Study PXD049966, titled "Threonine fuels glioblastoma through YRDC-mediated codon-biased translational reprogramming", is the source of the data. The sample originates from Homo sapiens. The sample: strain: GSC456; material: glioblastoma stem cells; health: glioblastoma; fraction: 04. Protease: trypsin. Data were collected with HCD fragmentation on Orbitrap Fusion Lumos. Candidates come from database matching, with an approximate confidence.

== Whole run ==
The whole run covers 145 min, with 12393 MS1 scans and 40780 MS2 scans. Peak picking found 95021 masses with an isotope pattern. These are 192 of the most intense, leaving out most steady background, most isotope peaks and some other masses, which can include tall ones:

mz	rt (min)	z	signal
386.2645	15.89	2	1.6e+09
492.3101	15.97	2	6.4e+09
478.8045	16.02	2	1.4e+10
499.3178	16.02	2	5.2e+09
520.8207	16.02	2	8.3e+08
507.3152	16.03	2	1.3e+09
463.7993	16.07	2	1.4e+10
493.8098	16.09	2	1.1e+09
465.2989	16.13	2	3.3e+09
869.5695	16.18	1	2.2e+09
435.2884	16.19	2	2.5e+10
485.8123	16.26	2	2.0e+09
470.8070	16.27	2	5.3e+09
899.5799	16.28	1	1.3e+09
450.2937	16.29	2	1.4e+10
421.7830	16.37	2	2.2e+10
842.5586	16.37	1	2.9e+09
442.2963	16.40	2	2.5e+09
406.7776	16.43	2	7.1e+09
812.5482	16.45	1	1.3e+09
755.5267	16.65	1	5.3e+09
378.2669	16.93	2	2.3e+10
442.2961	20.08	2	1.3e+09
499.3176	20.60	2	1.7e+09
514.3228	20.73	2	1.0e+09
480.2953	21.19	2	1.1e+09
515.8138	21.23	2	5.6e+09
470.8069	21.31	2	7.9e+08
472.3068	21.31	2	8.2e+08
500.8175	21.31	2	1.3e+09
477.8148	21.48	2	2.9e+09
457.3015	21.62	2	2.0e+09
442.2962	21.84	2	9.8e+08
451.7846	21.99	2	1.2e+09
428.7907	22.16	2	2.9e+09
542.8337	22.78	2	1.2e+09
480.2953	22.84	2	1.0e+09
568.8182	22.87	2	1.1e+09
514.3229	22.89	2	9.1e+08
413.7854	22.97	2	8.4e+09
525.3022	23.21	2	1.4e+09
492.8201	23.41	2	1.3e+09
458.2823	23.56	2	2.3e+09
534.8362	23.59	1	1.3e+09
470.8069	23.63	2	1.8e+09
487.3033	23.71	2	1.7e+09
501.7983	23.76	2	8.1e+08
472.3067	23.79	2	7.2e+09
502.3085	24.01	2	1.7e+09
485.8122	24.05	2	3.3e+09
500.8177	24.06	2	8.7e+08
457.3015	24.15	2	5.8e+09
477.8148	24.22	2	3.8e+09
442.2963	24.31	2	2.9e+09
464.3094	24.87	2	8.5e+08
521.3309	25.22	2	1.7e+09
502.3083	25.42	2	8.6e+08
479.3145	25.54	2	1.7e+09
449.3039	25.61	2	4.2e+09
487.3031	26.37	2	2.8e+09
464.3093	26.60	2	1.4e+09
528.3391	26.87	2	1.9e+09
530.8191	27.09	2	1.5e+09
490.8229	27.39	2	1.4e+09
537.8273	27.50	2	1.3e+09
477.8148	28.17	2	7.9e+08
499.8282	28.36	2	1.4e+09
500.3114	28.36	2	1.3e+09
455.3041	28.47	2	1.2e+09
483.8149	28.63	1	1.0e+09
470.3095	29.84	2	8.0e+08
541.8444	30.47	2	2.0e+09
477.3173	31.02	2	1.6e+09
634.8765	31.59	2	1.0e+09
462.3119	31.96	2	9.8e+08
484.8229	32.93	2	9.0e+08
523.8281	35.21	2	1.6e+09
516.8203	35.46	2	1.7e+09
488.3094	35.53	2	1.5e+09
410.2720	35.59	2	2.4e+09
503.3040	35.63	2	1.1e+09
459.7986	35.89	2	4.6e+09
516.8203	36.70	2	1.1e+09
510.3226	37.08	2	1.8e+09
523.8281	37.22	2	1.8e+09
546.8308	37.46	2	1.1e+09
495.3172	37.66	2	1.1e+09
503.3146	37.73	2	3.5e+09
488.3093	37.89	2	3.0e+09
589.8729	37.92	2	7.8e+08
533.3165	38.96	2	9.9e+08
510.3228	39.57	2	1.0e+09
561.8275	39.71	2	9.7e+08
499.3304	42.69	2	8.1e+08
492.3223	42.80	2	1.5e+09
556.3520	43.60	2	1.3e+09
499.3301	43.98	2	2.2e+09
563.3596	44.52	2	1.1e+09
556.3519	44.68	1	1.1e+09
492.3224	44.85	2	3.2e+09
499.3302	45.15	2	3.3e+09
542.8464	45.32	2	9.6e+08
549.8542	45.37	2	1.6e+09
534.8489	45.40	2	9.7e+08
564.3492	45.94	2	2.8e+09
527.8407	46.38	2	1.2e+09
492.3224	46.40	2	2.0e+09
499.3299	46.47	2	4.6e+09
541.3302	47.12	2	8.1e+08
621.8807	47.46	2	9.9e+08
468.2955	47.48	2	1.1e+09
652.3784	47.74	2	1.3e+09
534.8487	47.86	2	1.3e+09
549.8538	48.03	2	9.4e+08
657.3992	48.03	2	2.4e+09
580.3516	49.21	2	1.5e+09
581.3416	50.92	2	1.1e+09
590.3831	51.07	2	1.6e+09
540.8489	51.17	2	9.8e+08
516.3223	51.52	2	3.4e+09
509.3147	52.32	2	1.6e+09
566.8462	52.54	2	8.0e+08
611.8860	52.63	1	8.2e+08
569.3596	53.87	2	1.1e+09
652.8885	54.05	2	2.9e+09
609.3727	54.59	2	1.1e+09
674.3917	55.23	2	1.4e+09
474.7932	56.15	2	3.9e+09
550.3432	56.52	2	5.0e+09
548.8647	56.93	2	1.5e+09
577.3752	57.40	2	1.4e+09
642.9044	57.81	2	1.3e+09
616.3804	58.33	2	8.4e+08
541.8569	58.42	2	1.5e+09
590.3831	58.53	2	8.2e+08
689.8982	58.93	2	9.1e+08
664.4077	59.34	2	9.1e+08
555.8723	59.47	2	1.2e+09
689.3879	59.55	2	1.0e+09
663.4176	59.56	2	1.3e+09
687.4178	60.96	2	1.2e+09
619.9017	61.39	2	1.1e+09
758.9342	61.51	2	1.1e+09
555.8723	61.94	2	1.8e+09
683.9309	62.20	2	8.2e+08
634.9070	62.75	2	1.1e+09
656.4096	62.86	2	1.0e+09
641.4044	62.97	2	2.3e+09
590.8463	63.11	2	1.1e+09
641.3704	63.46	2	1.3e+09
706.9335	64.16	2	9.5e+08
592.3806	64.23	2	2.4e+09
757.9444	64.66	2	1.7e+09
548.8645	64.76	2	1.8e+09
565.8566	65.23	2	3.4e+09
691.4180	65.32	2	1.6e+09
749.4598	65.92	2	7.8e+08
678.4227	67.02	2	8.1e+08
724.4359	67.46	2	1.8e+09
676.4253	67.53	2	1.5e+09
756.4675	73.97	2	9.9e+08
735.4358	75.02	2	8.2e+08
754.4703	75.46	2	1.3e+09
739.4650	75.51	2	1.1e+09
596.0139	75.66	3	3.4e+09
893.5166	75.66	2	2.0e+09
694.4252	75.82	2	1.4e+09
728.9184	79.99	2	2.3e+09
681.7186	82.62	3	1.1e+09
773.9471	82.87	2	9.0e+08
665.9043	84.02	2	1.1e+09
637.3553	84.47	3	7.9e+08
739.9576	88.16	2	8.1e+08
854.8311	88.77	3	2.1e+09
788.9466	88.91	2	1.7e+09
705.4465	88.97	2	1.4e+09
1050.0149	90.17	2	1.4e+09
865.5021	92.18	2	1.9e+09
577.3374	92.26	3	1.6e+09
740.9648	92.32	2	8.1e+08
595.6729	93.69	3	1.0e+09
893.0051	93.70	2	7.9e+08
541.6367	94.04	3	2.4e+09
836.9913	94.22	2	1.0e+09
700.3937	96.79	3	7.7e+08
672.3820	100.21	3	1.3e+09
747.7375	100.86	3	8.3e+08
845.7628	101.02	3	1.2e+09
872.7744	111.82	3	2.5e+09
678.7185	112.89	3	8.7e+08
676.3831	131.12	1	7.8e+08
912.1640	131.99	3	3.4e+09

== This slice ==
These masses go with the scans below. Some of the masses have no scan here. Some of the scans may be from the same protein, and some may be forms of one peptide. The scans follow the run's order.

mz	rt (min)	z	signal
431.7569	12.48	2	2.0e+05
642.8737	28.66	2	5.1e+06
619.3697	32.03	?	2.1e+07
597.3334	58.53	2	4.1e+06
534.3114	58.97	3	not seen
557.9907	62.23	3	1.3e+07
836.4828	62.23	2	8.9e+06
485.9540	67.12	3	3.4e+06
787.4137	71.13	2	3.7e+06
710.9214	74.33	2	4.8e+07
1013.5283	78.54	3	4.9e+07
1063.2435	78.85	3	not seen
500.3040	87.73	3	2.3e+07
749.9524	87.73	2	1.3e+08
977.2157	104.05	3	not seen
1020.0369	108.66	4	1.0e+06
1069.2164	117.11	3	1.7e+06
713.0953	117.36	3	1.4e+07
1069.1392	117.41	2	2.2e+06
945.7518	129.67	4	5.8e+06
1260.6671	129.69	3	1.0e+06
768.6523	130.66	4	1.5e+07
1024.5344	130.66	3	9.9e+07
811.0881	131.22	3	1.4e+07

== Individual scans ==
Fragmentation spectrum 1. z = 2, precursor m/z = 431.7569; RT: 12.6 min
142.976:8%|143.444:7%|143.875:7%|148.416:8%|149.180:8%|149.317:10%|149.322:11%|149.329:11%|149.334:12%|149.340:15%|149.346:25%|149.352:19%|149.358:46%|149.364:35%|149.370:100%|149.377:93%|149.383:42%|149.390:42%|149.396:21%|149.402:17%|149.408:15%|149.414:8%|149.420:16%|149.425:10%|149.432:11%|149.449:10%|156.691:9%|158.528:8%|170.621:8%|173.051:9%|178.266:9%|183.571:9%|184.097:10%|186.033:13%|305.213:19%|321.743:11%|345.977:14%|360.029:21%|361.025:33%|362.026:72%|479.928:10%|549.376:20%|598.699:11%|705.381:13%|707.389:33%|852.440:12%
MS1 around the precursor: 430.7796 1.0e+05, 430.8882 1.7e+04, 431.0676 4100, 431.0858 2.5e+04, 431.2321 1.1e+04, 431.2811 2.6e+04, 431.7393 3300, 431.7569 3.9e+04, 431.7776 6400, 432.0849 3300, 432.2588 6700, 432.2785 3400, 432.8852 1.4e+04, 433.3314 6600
Fragment annotation: -
Proposed sequence: none found

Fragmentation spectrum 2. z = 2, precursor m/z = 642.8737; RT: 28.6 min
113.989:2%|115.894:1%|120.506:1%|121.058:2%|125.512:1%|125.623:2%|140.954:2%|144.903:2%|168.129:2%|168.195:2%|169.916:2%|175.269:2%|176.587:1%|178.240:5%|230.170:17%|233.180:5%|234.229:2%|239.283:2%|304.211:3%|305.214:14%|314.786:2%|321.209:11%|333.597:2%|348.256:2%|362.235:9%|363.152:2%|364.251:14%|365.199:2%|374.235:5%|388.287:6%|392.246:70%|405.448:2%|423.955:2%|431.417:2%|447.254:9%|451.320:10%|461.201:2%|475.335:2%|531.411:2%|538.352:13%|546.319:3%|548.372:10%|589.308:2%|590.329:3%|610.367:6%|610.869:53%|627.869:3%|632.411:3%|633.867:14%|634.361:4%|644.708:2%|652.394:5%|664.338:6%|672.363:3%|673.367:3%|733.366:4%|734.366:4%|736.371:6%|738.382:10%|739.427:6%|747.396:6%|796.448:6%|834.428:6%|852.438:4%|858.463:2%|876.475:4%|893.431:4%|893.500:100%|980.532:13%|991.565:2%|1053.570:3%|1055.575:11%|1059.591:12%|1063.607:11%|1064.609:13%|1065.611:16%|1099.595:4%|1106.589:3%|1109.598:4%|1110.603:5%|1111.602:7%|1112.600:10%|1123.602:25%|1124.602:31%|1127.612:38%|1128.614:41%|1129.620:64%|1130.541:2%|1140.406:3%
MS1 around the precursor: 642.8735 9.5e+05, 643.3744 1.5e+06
Fragment annotation:
451.32	y1 +K[TMTpro]
538.35	y2 +S
652.39	y3 +N
739.43	y4 +S
796.45	y5 +G
893.50	y6 +P
447.25	y6^2
392.25	b1 +[TMTpro]-S
546.32	b3 +PG
747.40	b5 +SN
834.43	b6 +S
876.48	y6-NH3
364.25	a1
633.87	p-H2O^2
634.36	p-NH3^2
305.21	intact tag
Proposed sequence: [TMTpro]-SPGSNSK[TMTpro]
Estimated confidence: 0.99

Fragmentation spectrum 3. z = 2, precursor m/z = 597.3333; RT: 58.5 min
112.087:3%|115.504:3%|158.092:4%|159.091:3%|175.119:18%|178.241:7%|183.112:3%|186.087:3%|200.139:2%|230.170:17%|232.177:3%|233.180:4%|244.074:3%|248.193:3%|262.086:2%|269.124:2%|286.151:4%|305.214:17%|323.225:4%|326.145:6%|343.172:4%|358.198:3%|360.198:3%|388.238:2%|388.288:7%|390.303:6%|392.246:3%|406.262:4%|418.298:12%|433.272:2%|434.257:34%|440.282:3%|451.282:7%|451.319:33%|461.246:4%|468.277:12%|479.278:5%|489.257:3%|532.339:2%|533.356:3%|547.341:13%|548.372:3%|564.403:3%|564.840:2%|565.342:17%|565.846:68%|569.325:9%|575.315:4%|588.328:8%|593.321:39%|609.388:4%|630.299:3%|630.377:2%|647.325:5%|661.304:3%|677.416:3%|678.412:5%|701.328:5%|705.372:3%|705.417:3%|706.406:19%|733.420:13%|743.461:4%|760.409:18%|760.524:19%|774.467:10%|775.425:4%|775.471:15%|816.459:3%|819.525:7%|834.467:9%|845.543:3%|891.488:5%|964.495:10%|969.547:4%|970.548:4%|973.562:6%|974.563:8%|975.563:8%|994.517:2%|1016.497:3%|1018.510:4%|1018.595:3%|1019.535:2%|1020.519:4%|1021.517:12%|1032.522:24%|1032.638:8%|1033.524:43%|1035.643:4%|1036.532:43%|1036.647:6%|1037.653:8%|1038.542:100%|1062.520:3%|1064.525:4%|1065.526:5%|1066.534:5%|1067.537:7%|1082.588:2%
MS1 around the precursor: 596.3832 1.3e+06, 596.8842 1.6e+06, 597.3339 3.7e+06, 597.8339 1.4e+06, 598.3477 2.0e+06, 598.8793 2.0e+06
Fragment annotation:
175.12	y1 +R
360.20	y3 +GQ
461.25	y4 +T
647.33	y5 +W
760.41	y6 +L
434.26	b1 +[TMTpro]-E
547.34	b2 +L
733.42	b3 +W
834.47	b4 +T
891.49	b5 +G
158.09	y1-NH3
286.15	y2-NH3
343.17	y3-NH3
630.30	y5-NH3
816.46	b4-H2O
406.26	a1
588.33	p-H2O^2
112.09	immonium R-NH3
159.09	immonium W
305.21	intact tag
Proposed sequence: [TMTpro]-ELWTGQR
Estimated confidence: 0.99

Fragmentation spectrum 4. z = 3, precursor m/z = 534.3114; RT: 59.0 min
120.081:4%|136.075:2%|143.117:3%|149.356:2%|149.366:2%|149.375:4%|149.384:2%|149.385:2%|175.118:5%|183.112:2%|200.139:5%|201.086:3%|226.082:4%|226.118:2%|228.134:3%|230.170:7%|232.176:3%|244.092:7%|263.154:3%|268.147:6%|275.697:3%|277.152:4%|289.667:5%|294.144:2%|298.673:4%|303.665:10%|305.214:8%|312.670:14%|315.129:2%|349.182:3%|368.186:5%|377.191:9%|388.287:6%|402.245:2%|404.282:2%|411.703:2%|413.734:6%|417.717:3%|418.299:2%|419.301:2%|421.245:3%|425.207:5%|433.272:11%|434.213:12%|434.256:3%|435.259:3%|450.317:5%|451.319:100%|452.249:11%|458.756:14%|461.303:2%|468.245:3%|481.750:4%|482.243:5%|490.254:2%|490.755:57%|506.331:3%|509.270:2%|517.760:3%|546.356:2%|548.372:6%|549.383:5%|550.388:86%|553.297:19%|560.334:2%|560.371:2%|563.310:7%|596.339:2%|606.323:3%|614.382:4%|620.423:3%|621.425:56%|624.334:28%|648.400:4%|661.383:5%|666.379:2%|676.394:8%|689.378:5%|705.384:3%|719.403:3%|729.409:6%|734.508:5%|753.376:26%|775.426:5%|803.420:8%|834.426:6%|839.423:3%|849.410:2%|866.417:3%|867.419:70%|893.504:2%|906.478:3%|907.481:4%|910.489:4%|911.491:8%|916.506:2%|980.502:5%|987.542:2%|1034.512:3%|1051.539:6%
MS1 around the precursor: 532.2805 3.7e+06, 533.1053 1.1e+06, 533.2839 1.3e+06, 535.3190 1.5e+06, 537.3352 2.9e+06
Fragment annotation:
451.32	y1 +K[TMTpro]
550.39	y2 +V
275.70	y2^2
621.43	y3 +A
734.51	y4 +L
452.25	b1 +[TMTpro]-M[Oxidation]
553.30	b2 +T
624.33	b3 +A
753.38	b4 +E
867.42	b5 +N
980.50	b6 +L
1051.54	b7 +A
560.33	b3-CH4SO
606.32	b3-H2O
689.38	b4-CH4SO
803.42	b5-CH4SO
849.41	b5-H2O
916.51	b6-CH4SO
987.54	b7-CH4SO
1034.51	b7-NH3
596.34	a3
839.42	a5
200.14	int. NL-CO
201.09	int. AE
226.08	int. EN-H2O
228.13	int. NL
244.09	int. EN
315.13	int. AEN
305.21	intact tag
Proposed sequence: [TMTpro]-M[Oxidation]TAENLAVK[TMTpro]
Estimated confidence: 0.99

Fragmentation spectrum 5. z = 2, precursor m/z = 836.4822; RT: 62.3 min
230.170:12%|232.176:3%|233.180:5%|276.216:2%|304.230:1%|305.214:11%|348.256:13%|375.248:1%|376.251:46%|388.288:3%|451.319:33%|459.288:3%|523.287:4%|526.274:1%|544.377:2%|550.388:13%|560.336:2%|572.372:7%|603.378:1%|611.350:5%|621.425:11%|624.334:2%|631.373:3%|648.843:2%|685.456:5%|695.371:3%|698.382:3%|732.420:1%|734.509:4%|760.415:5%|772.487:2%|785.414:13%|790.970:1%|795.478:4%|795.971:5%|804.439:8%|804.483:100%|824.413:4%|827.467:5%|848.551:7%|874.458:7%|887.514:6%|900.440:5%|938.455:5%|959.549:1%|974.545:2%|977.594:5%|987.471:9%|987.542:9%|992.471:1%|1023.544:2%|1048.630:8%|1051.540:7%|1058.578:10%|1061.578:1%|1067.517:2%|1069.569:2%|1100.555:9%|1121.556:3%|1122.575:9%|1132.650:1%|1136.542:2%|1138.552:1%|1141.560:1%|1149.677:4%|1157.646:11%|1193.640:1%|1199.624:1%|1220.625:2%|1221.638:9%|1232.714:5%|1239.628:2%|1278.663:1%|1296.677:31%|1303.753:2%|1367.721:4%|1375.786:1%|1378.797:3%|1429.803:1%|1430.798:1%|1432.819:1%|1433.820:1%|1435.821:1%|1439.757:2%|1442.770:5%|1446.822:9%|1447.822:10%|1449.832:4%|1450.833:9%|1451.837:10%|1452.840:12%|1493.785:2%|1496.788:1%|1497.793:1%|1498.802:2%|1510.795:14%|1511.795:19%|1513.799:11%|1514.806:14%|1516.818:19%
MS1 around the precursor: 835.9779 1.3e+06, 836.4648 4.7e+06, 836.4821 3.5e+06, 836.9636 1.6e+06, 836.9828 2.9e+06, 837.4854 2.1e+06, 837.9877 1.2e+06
Against scan 4, this peptide measures about 71.04 Da heavier. The peaks in common include that scan's y1, y2, y3 and y4. Moved by the same mass: scan 4's b1 to 523.29 (b2 here), b2 to 624.33 (b3 here), b3 to 695.37 (b4 here), b4 to 824.41 (b5 here), b5 to 938.46 (b6 here).
Fragment annotation:
451.32	y1 +K[TMTpro]
550.39	y2 +V
621.43	y3 +A
734.51	y4 +L
848.55	y5 +N
977.59	y6 +E
1048.63	y7 +A
1149.68	y8 +T
376.25	b1 +[TMTpro]-A
523.29	b2 +M[Oxidation]
624.33	b3 +T
695.37	b4 +A
824.41	b5 +E
938.46	b6 +N
1051.54	b7 +L
1122.58	b8 +A
1221.64	b9 +V
1132.65	y8-NH3
1232.71	y9-CH4SO
459.29	b2-CH4SO
560.34	b3-CH4SO
631.37	b4-CH4SO
760.42	b5-CH4SO
874.46	b6-CH4SO
987.54	b7-CH4SO
1058.58	b8-CH4SO
1157.65	b9-CH4SO
348.26	a1
1023.54	a7
804.48	p-CH4SO^2
305.21	intact tag
Proposed sequence: [TMTpro]-AM[Oxidation]TAENLAVK[TMTpro]
Estimated confidence: 0.99

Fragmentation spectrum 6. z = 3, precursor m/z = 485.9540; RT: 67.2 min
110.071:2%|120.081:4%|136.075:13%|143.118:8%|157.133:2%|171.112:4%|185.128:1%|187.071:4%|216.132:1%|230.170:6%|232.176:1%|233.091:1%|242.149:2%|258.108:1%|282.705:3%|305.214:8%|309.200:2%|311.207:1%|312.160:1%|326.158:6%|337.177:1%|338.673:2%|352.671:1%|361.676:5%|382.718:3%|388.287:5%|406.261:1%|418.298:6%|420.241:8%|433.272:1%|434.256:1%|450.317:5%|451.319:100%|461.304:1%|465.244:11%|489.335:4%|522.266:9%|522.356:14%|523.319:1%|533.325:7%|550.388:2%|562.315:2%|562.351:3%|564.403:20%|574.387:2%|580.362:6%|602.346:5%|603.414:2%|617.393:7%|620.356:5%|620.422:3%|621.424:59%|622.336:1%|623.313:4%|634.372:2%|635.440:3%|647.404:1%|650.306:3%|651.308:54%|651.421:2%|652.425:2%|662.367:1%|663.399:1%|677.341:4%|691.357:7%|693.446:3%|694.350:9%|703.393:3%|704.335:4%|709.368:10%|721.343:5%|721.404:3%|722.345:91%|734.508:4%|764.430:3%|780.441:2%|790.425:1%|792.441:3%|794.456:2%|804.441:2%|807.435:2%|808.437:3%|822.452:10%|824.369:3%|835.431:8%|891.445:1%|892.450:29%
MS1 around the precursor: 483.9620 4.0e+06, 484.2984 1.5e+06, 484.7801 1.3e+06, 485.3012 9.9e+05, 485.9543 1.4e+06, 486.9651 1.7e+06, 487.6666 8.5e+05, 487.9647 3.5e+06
Fragment annotation:
451.32	y1 +K[TMTpro]
564.40	y2 +L
282.71	y2^2
621.42	y3 +G
734.51	y4 +L
465.24	b1 +[TMTpro]-C[Carbamidomethyl]
522.27	b2 +G
651.31	b3 +E
722.35	b4 +A
835.43	b5 +L
892.45	b6 +G
603.41	y3-H2O
704.34	b4-H2O
623.31	a3
694.35	a4
807.44	a5
143.12	int. LG-CO
157.13	int. AL-CO
171.11	int. LG
185.13	int. AL
187.07	int. GE
242.15	int. ALG
258.11	int. GEA
305.21	intact tag
Proposed sequence: [TMTpro]-C[Carbamidomethyl]GEALGLK[TMTpro]
Estimated confidence: 0.99

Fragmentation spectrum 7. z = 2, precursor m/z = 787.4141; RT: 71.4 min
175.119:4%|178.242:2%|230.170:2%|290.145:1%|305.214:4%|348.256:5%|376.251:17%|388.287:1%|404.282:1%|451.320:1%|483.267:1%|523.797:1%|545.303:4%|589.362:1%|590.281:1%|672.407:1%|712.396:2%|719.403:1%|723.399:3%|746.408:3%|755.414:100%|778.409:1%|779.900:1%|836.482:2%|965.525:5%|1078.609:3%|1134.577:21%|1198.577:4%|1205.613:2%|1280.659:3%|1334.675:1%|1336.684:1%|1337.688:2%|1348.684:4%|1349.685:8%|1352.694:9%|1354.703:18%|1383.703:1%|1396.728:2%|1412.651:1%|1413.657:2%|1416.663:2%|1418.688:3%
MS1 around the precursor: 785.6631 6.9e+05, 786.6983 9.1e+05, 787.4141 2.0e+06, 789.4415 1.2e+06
Fragment annotation:
175.12	y1 +R
1198.58	y10
376.25	b1 +[TMTpro]-A
723.40	b4 +PSY
836.48	b5 +L
965.53	b6 +E
1078.61	b7 +I
545.30	y5-CH4SO
1134.58	y10-CH4SO
348.26	a1
755.41	p-CH4SO^2
778.41	p-H2O^2
305.21	intact tag
Proposed sequence: [TMTpro]-APSYLEISSM[Oxidation]R
Estimated confidence: 0.99

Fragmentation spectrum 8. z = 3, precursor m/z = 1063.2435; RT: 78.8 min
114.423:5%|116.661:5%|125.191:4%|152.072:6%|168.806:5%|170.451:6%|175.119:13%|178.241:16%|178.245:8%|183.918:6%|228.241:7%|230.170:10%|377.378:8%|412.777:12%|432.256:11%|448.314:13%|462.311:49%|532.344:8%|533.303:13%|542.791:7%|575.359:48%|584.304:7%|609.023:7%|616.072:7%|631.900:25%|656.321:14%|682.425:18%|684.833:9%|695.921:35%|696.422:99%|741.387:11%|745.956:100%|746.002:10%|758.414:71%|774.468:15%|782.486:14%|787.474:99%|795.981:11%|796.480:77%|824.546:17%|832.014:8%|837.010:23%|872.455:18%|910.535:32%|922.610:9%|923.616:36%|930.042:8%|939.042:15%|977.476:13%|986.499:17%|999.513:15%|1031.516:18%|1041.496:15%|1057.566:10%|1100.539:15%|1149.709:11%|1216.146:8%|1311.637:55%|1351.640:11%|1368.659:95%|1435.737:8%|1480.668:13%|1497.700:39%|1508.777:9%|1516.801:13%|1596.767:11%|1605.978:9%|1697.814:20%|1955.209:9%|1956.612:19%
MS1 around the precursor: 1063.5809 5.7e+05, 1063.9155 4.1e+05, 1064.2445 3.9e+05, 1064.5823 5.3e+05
Fragment annotation:
175.12	y1 +R
432.26	y4 +SAV
533.30	y5 +T
758.41	y7 +PQ
872.46	y8 +N
986.50	y9 +N
1100.54	y10 +N
1311.64	y12 +PN
656.32	y12^2
1368.66	y13 +G
684.83	y13^2
1497.70	y14 +E
1596.77	y15 +V
1697.81	y16 +T
824.55	b2 +[TMTpro]-SK[TMTpro]
412.78	b2^2
923.62	b3 +V
462.31	b3^2
1149.71	b5 +PE
575.36	b5^2
631.90	b6^2 +I
696.42	b7^2 +E
745.96	b8^2 +V
796.48	b9^2 +T
910.54	b11^2 +VE
939.04	b12^2 +G
741.39	y7-NH3
1351.64	y13-NH3
1480.67	y14-NH3
787.47	b9-H2O^2
837.01	b10-H2O^2
930.04	b12-H2O^2
1057.57	p-NH3^3
584.30	int. PQTSAV
Proposed sequence: [TMTpro]-SK[TMTpro]VPEIEVTVEGPNNNNPQTSAVR
Estimated confidence: 0.99

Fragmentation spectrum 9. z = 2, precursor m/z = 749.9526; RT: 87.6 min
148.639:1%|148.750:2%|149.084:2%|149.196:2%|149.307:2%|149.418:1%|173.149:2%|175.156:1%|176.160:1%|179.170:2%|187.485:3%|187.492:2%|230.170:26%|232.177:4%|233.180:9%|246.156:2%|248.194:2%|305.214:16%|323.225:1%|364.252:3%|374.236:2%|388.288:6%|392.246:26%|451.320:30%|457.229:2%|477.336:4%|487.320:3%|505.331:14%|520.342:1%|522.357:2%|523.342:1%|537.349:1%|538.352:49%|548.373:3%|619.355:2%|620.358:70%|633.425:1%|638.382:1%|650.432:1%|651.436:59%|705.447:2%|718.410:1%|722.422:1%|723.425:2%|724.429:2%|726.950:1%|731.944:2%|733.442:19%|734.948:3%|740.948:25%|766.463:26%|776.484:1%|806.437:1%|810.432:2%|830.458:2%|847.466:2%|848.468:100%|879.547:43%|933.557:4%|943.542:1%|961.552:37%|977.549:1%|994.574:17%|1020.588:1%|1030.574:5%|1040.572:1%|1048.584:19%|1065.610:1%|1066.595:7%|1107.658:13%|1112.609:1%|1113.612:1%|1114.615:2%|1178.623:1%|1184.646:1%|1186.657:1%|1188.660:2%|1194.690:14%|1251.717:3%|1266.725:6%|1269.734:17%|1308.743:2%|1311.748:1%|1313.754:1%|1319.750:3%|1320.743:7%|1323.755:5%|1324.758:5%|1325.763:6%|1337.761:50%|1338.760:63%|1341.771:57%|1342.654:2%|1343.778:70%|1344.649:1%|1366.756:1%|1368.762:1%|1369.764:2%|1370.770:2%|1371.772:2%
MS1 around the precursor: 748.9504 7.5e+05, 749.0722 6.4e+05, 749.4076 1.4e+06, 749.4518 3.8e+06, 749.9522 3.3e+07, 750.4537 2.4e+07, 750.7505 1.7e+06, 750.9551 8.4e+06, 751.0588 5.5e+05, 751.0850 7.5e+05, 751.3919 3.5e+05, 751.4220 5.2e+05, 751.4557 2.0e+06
Fragment annotation:
451.32	y1 +K[TMTpro]
538.35	y2 +S
651.44	y3 +I
766.46	y4 +D
879.55	y5 +L
994.57	y6 +D
1107.66	y7 +L
392.25	b1 +[TMTpro]-S
505.33	b2 +L
620.36	b3 +D
733.44	b4 +L
848.47	b5 +D
961.55	b6 +I
1048.58	b7 +S
520.34	y2-H2O
633.43	y3-H2O
977.55	y6-NH3
487.32	b2-H2O
830.46	b5-H2O
943.54	b6-H2O
1030.57	b7-H2O
364.25	a1
477.34	a2
705.45	a4
933.56	a6
1020.59	a7
740.95	p-H2O^2
457.23	int. LDLD
305.21	intact tag
Proposed sequence: [TMTpro]-SLDLDISK[TMTpro]
Estimated confidence: 0.99

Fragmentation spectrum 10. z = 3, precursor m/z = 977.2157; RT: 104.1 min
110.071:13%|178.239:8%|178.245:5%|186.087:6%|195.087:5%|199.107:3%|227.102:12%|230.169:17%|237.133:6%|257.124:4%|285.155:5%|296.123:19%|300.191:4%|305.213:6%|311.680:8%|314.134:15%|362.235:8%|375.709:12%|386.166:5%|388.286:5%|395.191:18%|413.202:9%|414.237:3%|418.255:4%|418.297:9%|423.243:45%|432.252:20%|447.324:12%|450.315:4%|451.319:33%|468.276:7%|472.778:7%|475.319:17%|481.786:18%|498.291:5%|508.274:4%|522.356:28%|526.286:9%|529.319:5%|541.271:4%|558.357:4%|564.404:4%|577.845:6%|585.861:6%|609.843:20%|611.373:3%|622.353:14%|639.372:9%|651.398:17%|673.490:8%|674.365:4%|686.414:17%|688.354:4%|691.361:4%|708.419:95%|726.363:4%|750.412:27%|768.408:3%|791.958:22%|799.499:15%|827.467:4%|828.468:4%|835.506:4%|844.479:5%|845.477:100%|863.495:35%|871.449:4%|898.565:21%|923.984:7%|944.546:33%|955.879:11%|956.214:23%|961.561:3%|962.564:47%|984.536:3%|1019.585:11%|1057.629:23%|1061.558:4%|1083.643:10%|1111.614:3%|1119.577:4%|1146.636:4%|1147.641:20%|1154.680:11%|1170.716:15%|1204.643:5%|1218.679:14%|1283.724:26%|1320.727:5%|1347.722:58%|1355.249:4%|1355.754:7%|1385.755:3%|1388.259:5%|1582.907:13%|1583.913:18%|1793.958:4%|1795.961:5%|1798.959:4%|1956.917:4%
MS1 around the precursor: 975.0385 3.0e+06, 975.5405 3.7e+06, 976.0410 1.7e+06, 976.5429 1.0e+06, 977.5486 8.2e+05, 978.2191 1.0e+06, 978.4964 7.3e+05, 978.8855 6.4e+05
Fragment annotation:
451.32	y1 +K[TMTpro]
522.36	y2 +A
651.40	y3 +E
708.42	y4 +G
845.48	y5 +H
423.24	y5^2
944.55	y6 +V
472.78	y6^2
1057.63	y7 +L
529.32	y7^2
1170.72	y8 +L
585.86	y8^2
1582.91	y12
791.96	y12^2
984.54	y16^2
362.24	b1 +[TMTpro]-G
475.32	b2 +I
622.35	b3 +M[Oxidation]
750.41	b4 +Q
863.50	b5 +L
962.56	b6 +V
1019.59	b7 +G
1147.64	b8 +Q
1218.68	b9 +A
1347.72	b10 +E
1111.61	b18^2
1204.64	b20^2 +GE
827.47	y5-H2O
414.24	y5-H2O^2
558.36	b3-CH4SO
686.41	b4-CH4SO
799.50	b5-CH4SO
898.57	b6-CH4SO
1083.64	b8-CH4SO
1154.68	b9-CH4SO
1283.72	b10-CH4SO
447.32	a2
835.51	a5
955.88	p-CH4SO^3
186.09	int. GQ
195.09	int. HG
199.11	int. EP-CO
227.10	int. EP
237.13	int. VH
257.12	int. GQA
285.16	int. VGQ
296.12	int. PES-H2O
300.19	int. SVL
314.13	int. PES
386.17	int. GQAE
413.20	int. PESV
526.29	int. PESVL
639.37	int. PESVLL
110.07	immonium H
305.21	intact tag
956.21	p-CH4SO^3 iso1
1583.91	y12 iso1
Proposed sequence: [TMTpro]-GIM[Oxidation]QLVGQAEPESVLLVHGEAK[TMTpro]
Estimated confidence: 0.99

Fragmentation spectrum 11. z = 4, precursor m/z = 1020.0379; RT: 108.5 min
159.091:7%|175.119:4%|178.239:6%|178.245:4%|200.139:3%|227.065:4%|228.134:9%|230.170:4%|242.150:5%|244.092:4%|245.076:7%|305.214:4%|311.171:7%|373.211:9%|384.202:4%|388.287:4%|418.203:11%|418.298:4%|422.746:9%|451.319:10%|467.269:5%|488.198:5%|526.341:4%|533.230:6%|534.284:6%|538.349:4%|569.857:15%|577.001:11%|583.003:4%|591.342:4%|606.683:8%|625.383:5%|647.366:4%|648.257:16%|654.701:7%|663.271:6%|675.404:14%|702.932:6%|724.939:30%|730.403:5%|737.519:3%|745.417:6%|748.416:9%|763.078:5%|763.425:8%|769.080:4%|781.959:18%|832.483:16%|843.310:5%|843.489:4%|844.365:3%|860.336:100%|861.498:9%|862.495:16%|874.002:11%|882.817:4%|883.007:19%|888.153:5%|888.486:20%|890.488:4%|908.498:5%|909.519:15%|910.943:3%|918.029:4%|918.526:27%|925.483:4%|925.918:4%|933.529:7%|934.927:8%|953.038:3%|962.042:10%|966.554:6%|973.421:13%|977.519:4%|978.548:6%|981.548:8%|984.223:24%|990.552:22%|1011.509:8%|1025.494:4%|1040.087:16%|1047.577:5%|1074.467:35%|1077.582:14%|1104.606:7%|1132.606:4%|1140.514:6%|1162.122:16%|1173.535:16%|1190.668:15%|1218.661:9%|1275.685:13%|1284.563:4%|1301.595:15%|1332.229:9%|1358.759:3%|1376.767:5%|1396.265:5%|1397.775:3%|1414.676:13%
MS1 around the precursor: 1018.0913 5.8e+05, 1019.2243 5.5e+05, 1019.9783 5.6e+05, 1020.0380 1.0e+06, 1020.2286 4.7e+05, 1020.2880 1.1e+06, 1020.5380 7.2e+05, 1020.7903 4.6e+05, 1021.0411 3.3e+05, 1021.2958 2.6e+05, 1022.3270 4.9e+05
Fragment annotation:
175.12	y1 +R
418.20	y3 +NE
533.23	y4 +D
648.26	y5 +D
860.34	y7 +PD
973.42	y8 +I
1074.47	y9 +T
1173.54	y10 +V
1301.60	y11 +Q
1414.68	y12 +I
737.52	b1 +[TMTpro]-K[TMTpro]
526.34	b4^2 +INS
569.86	b5^2 +S
675.40	b7^2 +PN
724.94	b8^2 +V
781.96	b9^2 +N
832.48	b10^2 +T
883.01	b11^2 +T
918.53	b12^2 +A
962.04	b13^2 +S
990.55	b14^2 +G
1040.09	b15^2 +V
1104.61	b16^2 +E
1162.12	b17^2 +D
1218.66	b18^2 +L
1275.69	b19^2 +N
1332.23	b20^2 +I
843.31	y7-NH3
1284.56	y11-NH3
874.00	b11-H2O^2
909.52	b12-H2O^2
953.04	b13-H2O^2
981.55	b14-H2O^2
200.14	int. IN-CO
227.07	int. ED-H2O
228.13	int. IN
242.15	int. IQ
244.09	int. NE
245.08	int. ED
311.17	int. PNV
305.21	intact tag
Proposed sequence: [TMTpro]-K[TMTpro]INSSPNVNTTASGVEDLNIIQVTIPDDDNER
Estimated confidence: 0.99

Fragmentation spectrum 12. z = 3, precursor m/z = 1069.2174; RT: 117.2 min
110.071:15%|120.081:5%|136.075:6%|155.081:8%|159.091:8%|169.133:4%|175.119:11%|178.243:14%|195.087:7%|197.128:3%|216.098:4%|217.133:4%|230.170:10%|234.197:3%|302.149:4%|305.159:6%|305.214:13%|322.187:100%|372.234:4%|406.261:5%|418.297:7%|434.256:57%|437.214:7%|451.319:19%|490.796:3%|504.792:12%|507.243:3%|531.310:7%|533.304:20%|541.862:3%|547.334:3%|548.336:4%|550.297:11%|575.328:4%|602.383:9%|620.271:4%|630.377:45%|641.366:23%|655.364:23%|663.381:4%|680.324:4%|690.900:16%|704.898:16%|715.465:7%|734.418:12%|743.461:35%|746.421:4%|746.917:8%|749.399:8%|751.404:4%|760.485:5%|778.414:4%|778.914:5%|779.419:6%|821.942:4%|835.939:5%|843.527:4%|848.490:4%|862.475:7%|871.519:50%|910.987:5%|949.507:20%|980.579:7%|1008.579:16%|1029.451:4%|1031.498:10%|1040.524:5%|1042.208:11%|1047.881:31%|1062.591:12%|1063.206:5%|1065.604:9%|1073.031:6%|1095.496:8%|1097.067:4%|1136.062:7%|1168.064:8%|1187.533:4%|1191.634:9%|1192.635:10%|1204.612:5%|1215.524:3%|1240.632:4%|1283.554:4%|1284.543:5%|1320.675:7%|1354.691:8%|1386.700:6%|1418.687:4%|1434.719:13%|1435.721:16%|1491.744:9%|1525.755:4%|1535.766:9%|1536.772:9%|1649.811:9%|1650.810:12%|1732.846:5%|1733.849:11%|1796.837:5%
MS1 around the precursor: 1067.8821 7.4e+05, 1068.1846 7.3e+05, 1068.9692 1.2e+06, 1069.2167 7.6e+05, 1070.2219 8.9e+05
Fragment annotation:
175.12	y1 +R
322.19	y2 +F
437.21	y3 +D
550.30	y4 +L
663.38	y5 +I
734.42	y6 +A
862.48	y7 +Q
949.51	y8 +S
1062.59	y9 +I
1191.63	y10 +E
1320.68	y11 +E
1434.72	y12 +N
1535.77	y13 +T
1649.81	y14 +N
1796.84	y15 +M[Oxidation]
434.26	b1 +[TMTpro]-E
531.31	b2 +P
630.38	b3 +V
743.46	b4 +I
871.52	b5 +Q
1008.58	b6 +H
504.79	b6^2
1065.60	b7 +G
533.30	b7^2
655.36	b9^2 +PF
704.90	b10^2 +V
778.41	b11^2 +M[Oxidation]
305.16	y2-NH3
1732.85	y15-CH4SO
406.26	a1
602.38	a3
715.47	a4
843.53	a5
980.58	a6
1063.21	p-NH3^3
155.08	int. GP
169.13	int. PV-CO
195.09	int. HG
197.13	int. PV
216.10	int. NT
302.15	int. GPF
575.33	int. PVIQH
110.07	immonium H
120.08	immonium F
305.21	intact tag
778.91	b11^2 iso1
779.42	b11^2 iso2
1192.64	y10 iso1
1435.72	y12 iso1
1536.77	y13 iso1
1650.81	y14 iso1
1733.85	y15-CH4SO iso1
Proposed sequence: [TMTpro]-EPVIQHGPFVM[Oxidation]NTNEEISQAILDFR isolated at M+1
Estimated confidence: 0.99

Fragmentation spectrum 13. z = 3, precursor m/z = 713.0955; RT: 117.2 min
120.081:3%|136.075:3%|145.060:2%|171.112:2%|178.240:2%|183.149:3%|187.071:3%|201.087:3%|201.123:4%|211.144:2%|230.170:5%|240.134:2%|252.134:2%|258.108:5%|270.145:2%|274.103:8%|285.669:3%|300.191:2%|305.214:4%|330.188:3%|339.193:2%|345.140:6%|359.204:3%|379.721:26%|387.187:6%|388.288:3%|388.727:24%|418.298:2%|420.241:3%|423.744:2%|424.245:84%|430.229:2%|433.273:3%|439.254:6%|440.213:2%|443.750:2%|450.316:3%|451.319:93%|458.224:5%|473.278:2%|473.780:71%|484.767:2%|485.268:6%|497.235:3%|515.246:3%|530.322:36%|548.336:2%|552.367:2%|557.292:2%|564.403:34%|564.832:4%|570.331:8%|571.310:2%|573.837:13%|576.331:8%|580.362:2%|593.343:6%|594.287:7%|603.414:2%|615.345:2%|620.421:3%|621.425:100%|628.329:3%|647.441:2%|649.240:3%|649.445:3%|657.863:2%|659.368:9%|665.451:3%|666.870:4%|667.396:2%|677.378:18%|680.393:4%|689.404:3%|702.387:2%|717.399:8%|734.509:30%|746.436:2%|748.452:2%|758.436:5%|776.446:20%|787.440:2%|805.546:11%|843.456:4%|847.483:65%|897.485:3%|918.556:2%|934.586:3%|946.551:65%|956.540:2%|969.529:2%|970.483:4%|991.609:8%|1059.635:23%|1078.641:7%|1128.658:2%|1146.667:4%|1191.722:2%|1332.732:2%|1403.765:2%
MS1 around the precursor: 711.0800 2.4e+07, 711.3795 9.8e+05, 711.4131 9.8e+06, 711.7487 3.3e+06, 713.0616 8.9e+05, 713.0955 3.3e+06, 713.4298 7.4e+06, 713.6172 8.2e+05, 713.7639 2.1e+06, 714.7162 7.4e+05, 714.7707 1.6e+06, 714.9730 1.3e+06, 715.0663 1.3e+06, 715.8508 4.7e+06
Fragment annotation:
451.32	y1 +K[TMTpro]
564.40	y2 +I
621.43	y3 +G
734.51	y4 +L
805.55	y5 +A
934.59	y6 +E
991.61	y7 +G
1078.64	y8 +S
1191.72	y9 +I
420.24	b1 +[TMTpro]-D
576.33	b3 +GV
677.38	b4 +T
776.45	b5 +V
847.48	b6 +A
946.55	b7 +V
1059.64	b8 +I
1146.67	b9 +S
1332.73	b11 +GE
1403.77	b12 +A
603.41	y3-H2O
659.37	b4-H2O
758.44	b5-H2O
1128.66	b9-H2O
548.34	a3
748.45	a5
918.56	a7
145.06	int. SG
171.11	int. VA
187.07	int. GE
201.09	int. EA
201.12	int. VT
258.11	int. GEA
274.10	int. SGE
300.19	int. VTV
345.14	int. SGEA
387.19	int. ISGE
305.21	intact tag
Proposed sequence: [TMTpro]-DGVTVAVISGEALGIK[TMTpro]
Estimated confidence: 0.99

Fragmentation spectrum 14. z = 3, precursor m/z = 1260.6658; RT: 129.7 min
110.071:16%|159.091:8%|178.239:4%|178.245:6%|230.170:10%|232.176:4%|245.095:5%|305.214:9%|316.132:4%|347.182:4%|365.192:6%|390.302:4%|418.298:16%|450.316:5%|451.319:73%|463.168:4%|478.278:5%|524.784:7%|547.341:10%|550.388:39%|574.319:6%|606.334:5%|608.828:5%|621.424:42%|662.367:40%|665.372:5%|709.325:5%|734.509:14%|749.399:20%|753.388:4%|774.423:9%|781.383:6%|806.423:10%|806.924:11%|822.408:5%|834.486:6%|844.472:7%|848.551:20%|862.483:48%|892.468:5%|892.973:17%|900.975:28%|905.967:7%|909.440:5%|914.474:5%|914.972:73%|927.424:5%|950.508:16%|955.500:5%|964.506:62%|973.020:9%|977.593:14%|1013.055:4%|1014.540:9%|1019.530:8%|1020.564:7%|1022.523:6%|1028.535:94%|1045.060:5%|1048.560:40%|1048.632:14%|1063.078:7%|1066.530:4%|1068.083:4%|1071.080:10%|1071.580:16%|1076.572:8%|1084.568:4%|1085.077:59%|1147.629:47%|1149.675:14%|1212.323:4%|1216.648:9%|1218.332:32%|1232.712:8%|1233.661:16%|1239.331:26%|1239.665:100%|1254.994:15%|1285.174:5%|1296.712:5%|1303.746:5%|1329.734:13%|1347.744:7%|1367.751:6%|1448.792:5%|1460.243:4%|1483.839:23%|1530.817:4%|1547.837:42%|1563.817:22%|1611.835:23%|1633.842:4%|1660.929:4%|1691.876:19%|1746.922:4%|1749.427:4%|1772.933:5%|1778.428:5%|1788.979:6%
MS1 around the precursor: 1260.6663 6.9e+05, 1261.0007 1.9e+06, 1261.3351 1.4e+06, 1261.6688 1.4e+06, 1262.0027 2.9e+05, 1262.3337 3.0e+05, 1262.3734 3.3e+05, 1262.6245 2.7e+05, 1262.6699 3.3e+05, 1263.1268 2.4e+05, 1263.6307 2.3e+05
Compared with scan 5, the neutral mass is about 2108.03 Da heavier. The peaks in common include that scan's y1, y2, y3, y4, y5, y6, y7 and y8.
Fragment annotation:
451.32	y1 +K[TMTpro]
550.39	y2 +V
621.42	y3 +A
734.51	y4 +L
848.55	y5 +N
977.59	y6 +E
1048.63	y7 +A
1149.68	y8 +T
1296.71	y9 +M[Oxidation]
1367.75	y10 +A
1611.84	y12 +PM[Oxidation]
806.42	y12^2
1045.06	y16^2
418.30	b1 +[TMTpro]-L
547.34	b2 +E
662.37	b3 +D
749.40	b4 +S
862.48	b5 +L
1048.56	b6 +W
1147.63	b7 +V
1347.74	b9 +SL
1448.79	b10 +T
1563.82	b11 +D
1691.88	b12 +Q
914.97	b13^2 +H
964.51	b14^2 +V
1028.54	b15^2 +Q
1085.08	b16^2 +L
1232.71	y9-CH4SO
1303.75	y10-CH4SO
1547.84	y12-CH4SO
774.42	y12-CH4SO^2
1660.93	y13-CH4SO
1788.98	y14-CH4SO
1013.06	y16-CH4SO^2
844.47	b5-H2O
1216.65	b8-H2O
1329.73	b9-H2O
905.97	b13-H2O^2
955.50	b14-H2O^2
1019.53	b15-H2O^2
1076.57	b16-NH3^2
390.30	a1
834.49	a5
1020.56	a6
1239.33	p-CH4SO^3
1254.99	p-NH3^3
245.10	int. PM[Oxidation]
316.13	int. PM[Oxidation]A
365.19	int. QHV
463.17	int. PM[Oxidation]AM[Oxidation]
478.28	int. HVQL
110.07	immonium H
159.09	immonium W
305.21	intact tag
806.92	y12^2 iso1
1239.67	p-CH4SO^3 iso1
Proposed sequence: [TMTpro]-LEDSLWVSLTDQHVQLPM[Oxidation]AM[Oxidation]TAENLAVK[TMTpro]
Estimated confidence: 0.99

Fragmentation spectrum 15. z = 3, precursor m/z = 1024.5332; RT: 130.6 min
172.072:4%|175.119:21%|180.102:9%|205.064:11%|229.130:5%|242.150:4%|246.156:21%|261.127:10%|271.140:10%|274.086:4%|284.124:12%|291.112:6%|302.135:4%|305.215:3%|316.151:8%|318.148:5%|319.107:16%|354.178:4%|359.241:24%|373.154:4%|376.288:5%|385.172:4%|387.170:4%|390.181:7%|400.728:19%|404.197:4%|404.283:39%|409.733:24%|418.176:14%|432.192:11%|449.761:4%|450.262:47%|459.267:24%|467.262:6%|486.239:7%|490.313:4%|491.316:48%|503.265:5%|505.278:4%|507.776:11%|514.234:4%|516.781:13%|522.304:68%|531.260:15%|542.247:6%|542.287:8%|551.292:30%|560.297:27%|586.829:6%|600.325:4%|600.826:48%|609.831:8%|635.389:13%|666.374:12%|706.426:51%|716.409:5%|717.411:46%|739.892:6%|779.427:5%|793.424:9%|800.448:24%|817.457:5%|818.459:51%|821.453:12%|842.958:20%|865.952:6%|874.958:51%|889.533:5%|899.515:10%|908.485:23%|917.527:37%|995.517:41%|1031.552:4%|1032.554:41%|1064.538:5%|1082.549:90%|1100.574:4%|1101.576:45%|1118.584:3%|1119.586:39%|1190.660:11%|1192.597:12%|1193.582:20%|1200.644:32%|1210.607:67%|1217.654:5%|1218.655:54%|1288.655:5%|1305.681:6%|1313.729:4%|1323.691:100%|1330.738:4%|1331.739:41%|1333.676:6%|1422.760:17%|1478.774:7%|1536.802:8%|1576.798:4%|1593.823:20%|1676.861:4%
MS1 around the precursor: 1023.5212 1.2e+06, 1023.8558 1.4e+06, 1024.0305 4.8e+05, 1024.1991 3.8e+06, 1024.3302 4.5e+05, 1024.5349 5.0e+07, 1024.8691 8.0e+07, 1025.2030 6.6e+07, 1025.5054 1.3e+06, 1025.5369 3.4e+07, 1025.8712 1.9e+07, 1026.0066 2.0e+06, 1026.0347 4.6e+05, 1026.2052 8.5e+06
Fragment annotation:
175.12	y1 +R
246.16	y2 +A
359.24	y3 +L
522.30	y4 +Y
635.39	y5 +I
706.43	y6 +A
821.45	y7 +D
908.49	y8 +S
995.52	y9 +S
1082.55	y10 +S
1210.61	y11 +Q
1323.69	y12 +L
1422.76	y13 +V
1536.80	y14 +N
1593.82	y15 +G
404.28	b1 +[TMTpro]-V
491.32	b2 +S
717.41	b4 +PE
818.46	b5 +T
917.53	b6 +V
1032.55	b7 +D
1119.59	b8 +S
1218.66	b9 +V
1331.74	b10 +I
1478.77	b11 +M[Oxidation]
229.13	y2-NH3
505.28	y4-NH3
1064.54	y10-H2O
1192.60	y11-H2O
1193.58	y11-NH3
1305.68	y12-H2O
1576.80	y15-NH3
1676.86	y16-CH4SO
800.45	b5-H2O
899.52	b6-H2O
1101.58	b8-H2O
1200.64	b9-H2O
1313.73	b10-H2O
376.29	a1
889.53	a6
1190.66	a9
172.07	int. GN
205.06	int. M[Oxidation]G
242.15	int. LQ
261.13	int. IM[Oxidation]
271.14	int. GNV
284.12	int. VDS-H2O
302.14	int. VDS
316.15	int. TVD
318.15	int. IM[Oxidation]G
319.11	int. M[Oxidation]GN
418.18	int. M[Oxidation]GNV
432.19	int. IM[Oxidation]GN
542.25	int. PETVD
305.22	intact tag
Proposed sequence: [TMTpro]-VSPETVDSVIM[Oxidation]GNVLQSSSDAIYLAR
Estimated confidence: 0.99

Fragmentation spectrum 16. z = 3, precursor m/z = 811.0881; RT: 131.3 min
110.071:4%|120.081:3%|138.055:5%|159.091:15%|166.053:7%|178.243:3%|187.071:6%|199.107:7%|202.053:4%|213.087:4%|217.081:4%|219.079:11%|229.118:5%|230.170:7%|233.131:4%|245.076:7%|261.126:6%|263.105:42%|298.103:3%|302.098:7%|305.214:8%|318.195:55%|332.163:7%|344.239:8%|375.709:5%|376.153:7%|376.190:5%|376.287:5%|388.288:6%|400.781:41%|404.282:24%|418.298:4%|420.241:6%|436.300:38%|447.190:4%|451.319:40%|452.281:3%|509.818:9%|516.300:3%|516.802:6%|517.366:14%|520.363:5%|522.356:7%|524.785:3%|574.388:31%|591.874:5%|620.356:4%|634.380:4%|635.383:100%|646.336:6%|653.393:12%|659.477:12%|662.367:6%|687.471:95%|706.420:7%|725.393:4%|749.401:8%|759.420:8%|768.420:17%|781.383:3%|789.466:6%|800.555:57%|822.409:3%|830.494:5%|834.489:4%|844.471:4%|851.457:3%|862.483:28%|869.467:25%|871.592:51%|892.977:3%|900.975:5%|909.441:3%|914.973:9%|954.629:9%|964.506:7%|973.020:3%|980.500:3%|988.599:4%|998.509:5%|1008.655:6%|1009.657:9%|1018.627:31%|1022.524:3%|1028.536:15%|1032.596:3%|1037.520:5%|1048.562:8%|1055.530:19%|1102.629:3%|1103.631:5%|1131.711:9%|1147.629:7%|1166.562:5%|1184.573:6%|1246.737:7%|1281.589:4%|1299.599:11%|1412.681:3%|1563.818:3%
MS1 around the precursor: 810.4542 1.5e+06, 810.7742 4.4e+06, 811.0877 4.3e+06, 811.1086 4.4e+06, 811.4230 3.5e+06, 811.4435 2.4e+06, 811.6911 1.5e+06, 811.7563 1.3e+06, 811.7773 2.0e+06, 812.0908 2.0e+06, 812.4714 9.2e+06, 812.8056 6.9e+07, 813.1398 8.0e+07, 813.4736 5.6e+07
Relative to scan 14, this peptide measures about 1348.73 Da lighter. Recurring here: scan 14's b4, b5, b6, b7, b11, b13^2, b14^2 and b15^2. Moved by the same mass: that scan's y12 to 263.11 (y2 here).
Fragment annotation:
166.05	y1 +M[Oxidation]
263.11	y2 +P
376.19	y3 +L
418.30	b1 +[TMTpro]-L
662.37	b3 +ED
749.40	b4 +S
862.48	b5 +L
1048.56	b6 +W
1147.63	b7 +V
1563.82	b11
914.97	b13^2 +QH
964.51	b14^2 +V
1028.54	b15^2 +Q
199.11	y2-CH4SO
844.47	b5-H2O
834.49	a5
110.07	immonium H
159.09	immonium W
305.21	intact tag
Proposed sequence: [TMTpro]-LEDSLWVSLTDQHVQLPM[Oxidation]
Estimated confidence: 0.90

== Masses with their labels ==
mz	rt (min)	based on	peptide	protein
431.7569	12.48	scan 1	unassigned	-
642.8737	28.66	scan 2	[TMTpro]-SPGSNSK[TMTpro]	GTF2I
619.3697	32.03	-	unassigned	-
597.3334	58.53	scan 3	[TMTpro]-ELWTGQR	ARMC6
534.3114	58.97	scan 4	[TMTpro]-M[Oxidation]TAENLAVK[TMTpro]	ACAA2
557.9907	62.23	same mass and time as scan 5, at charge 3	[TMTpro]-AM[Oxidation]TAENLAVK[TMTpro]	ACAA2
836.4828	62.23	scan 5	[TMTpro]-AM[Oxidation]TAENLAVK[TMTpro]	ACAA2
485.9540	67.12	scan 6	[TMTpro]-C[Carbamidomethyl]GEALGLK[TMTpro]	GTF2I
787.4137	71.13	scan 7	[TMTpro]-APSYLEISSM[Oxidation]R	GTF2I
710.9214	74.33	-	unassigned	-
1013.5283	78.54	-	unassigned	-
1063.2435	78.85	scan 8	[TMTpro]-SK[TMTpro]VPEIEVTVEGPNNNNPQTSAVR	GTF2I
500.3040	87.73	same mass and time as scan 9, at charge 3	[TMTpro]-SLDLDISK[TMTpro]	ACAA2
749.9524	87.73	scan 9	[TMTpro]-SLDLDISK[TMTpro]	ACAA2
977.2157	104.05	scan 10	[TMTpro]-GIM[Oxidation]QLVGQAEPESVLLVHGEAK[TMTpro]	INTS11
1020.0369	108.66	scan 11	[TMTpro]-K[TMTpro]INSSPNVNTTASGVEDLNIIQVTIPDDDNER	GTF2I
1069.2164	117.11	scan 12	[TMTpro]-EPVIQHGPFVM[Oxidation]NTNEEISQAILDFR isolated at M+1	PIR
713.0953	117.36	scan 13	[TMTpro]-DGVTVAVISGEALGIK[TMTpro]	PIR
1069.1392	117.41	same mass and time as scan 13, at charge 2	[TMTpro]-DGVTVAVISGEALGIK[TMTpro]	PIR
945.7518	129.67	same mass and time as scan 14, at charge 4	[TMTpro]-LEDSLWVSLTDQHVQLPM[Oxidation]AM[Oxidation]TAENLAVK[TMTpro]	ACAA2
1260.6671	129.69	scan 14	[TMTpro]-LEDSLWVSLTDQHVQLPM[Oxidation]AM[Oxidation]TAENLAVK[TMTpro]	ACAA2
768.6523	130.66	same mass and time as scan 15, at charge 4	[TMTpro]-VSPETVDSVIM[Oxidation]GNVLQSSSDAIYLAR	ACAA2
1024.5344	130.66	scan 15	[TMTpro]-VSPETVDSVIM[Oxidation]GNVLQSSSDAIYLAR	ACAA2
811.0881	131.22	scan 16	[TMTpro]-LEDSLWVSLTDQHVQLPM[Oxidation]	ACAA2

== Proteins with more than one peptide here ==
- Scans 2, 6, 7, 8 and 11: 5 peptides of General transcription factor II-I (GTF2I, P78347). These scans cover residues 674-702, 745-752, 827-858 and 917-927 of its 998 residues.
- Scans 4, 5, 9, 14, 15 and 16: 6 peptides of 3-ketoacyl-CoA thiolase, mitochondrial (ACAA2, P42765). These scans cover residues 46-71, 144-171 and 333-340 of its 397 residues.
- Scans 12 and 13: 2 peptides of Pirin (PIR, O00625). These scans cover residues 145-160 and 248-272 of its 290 residues.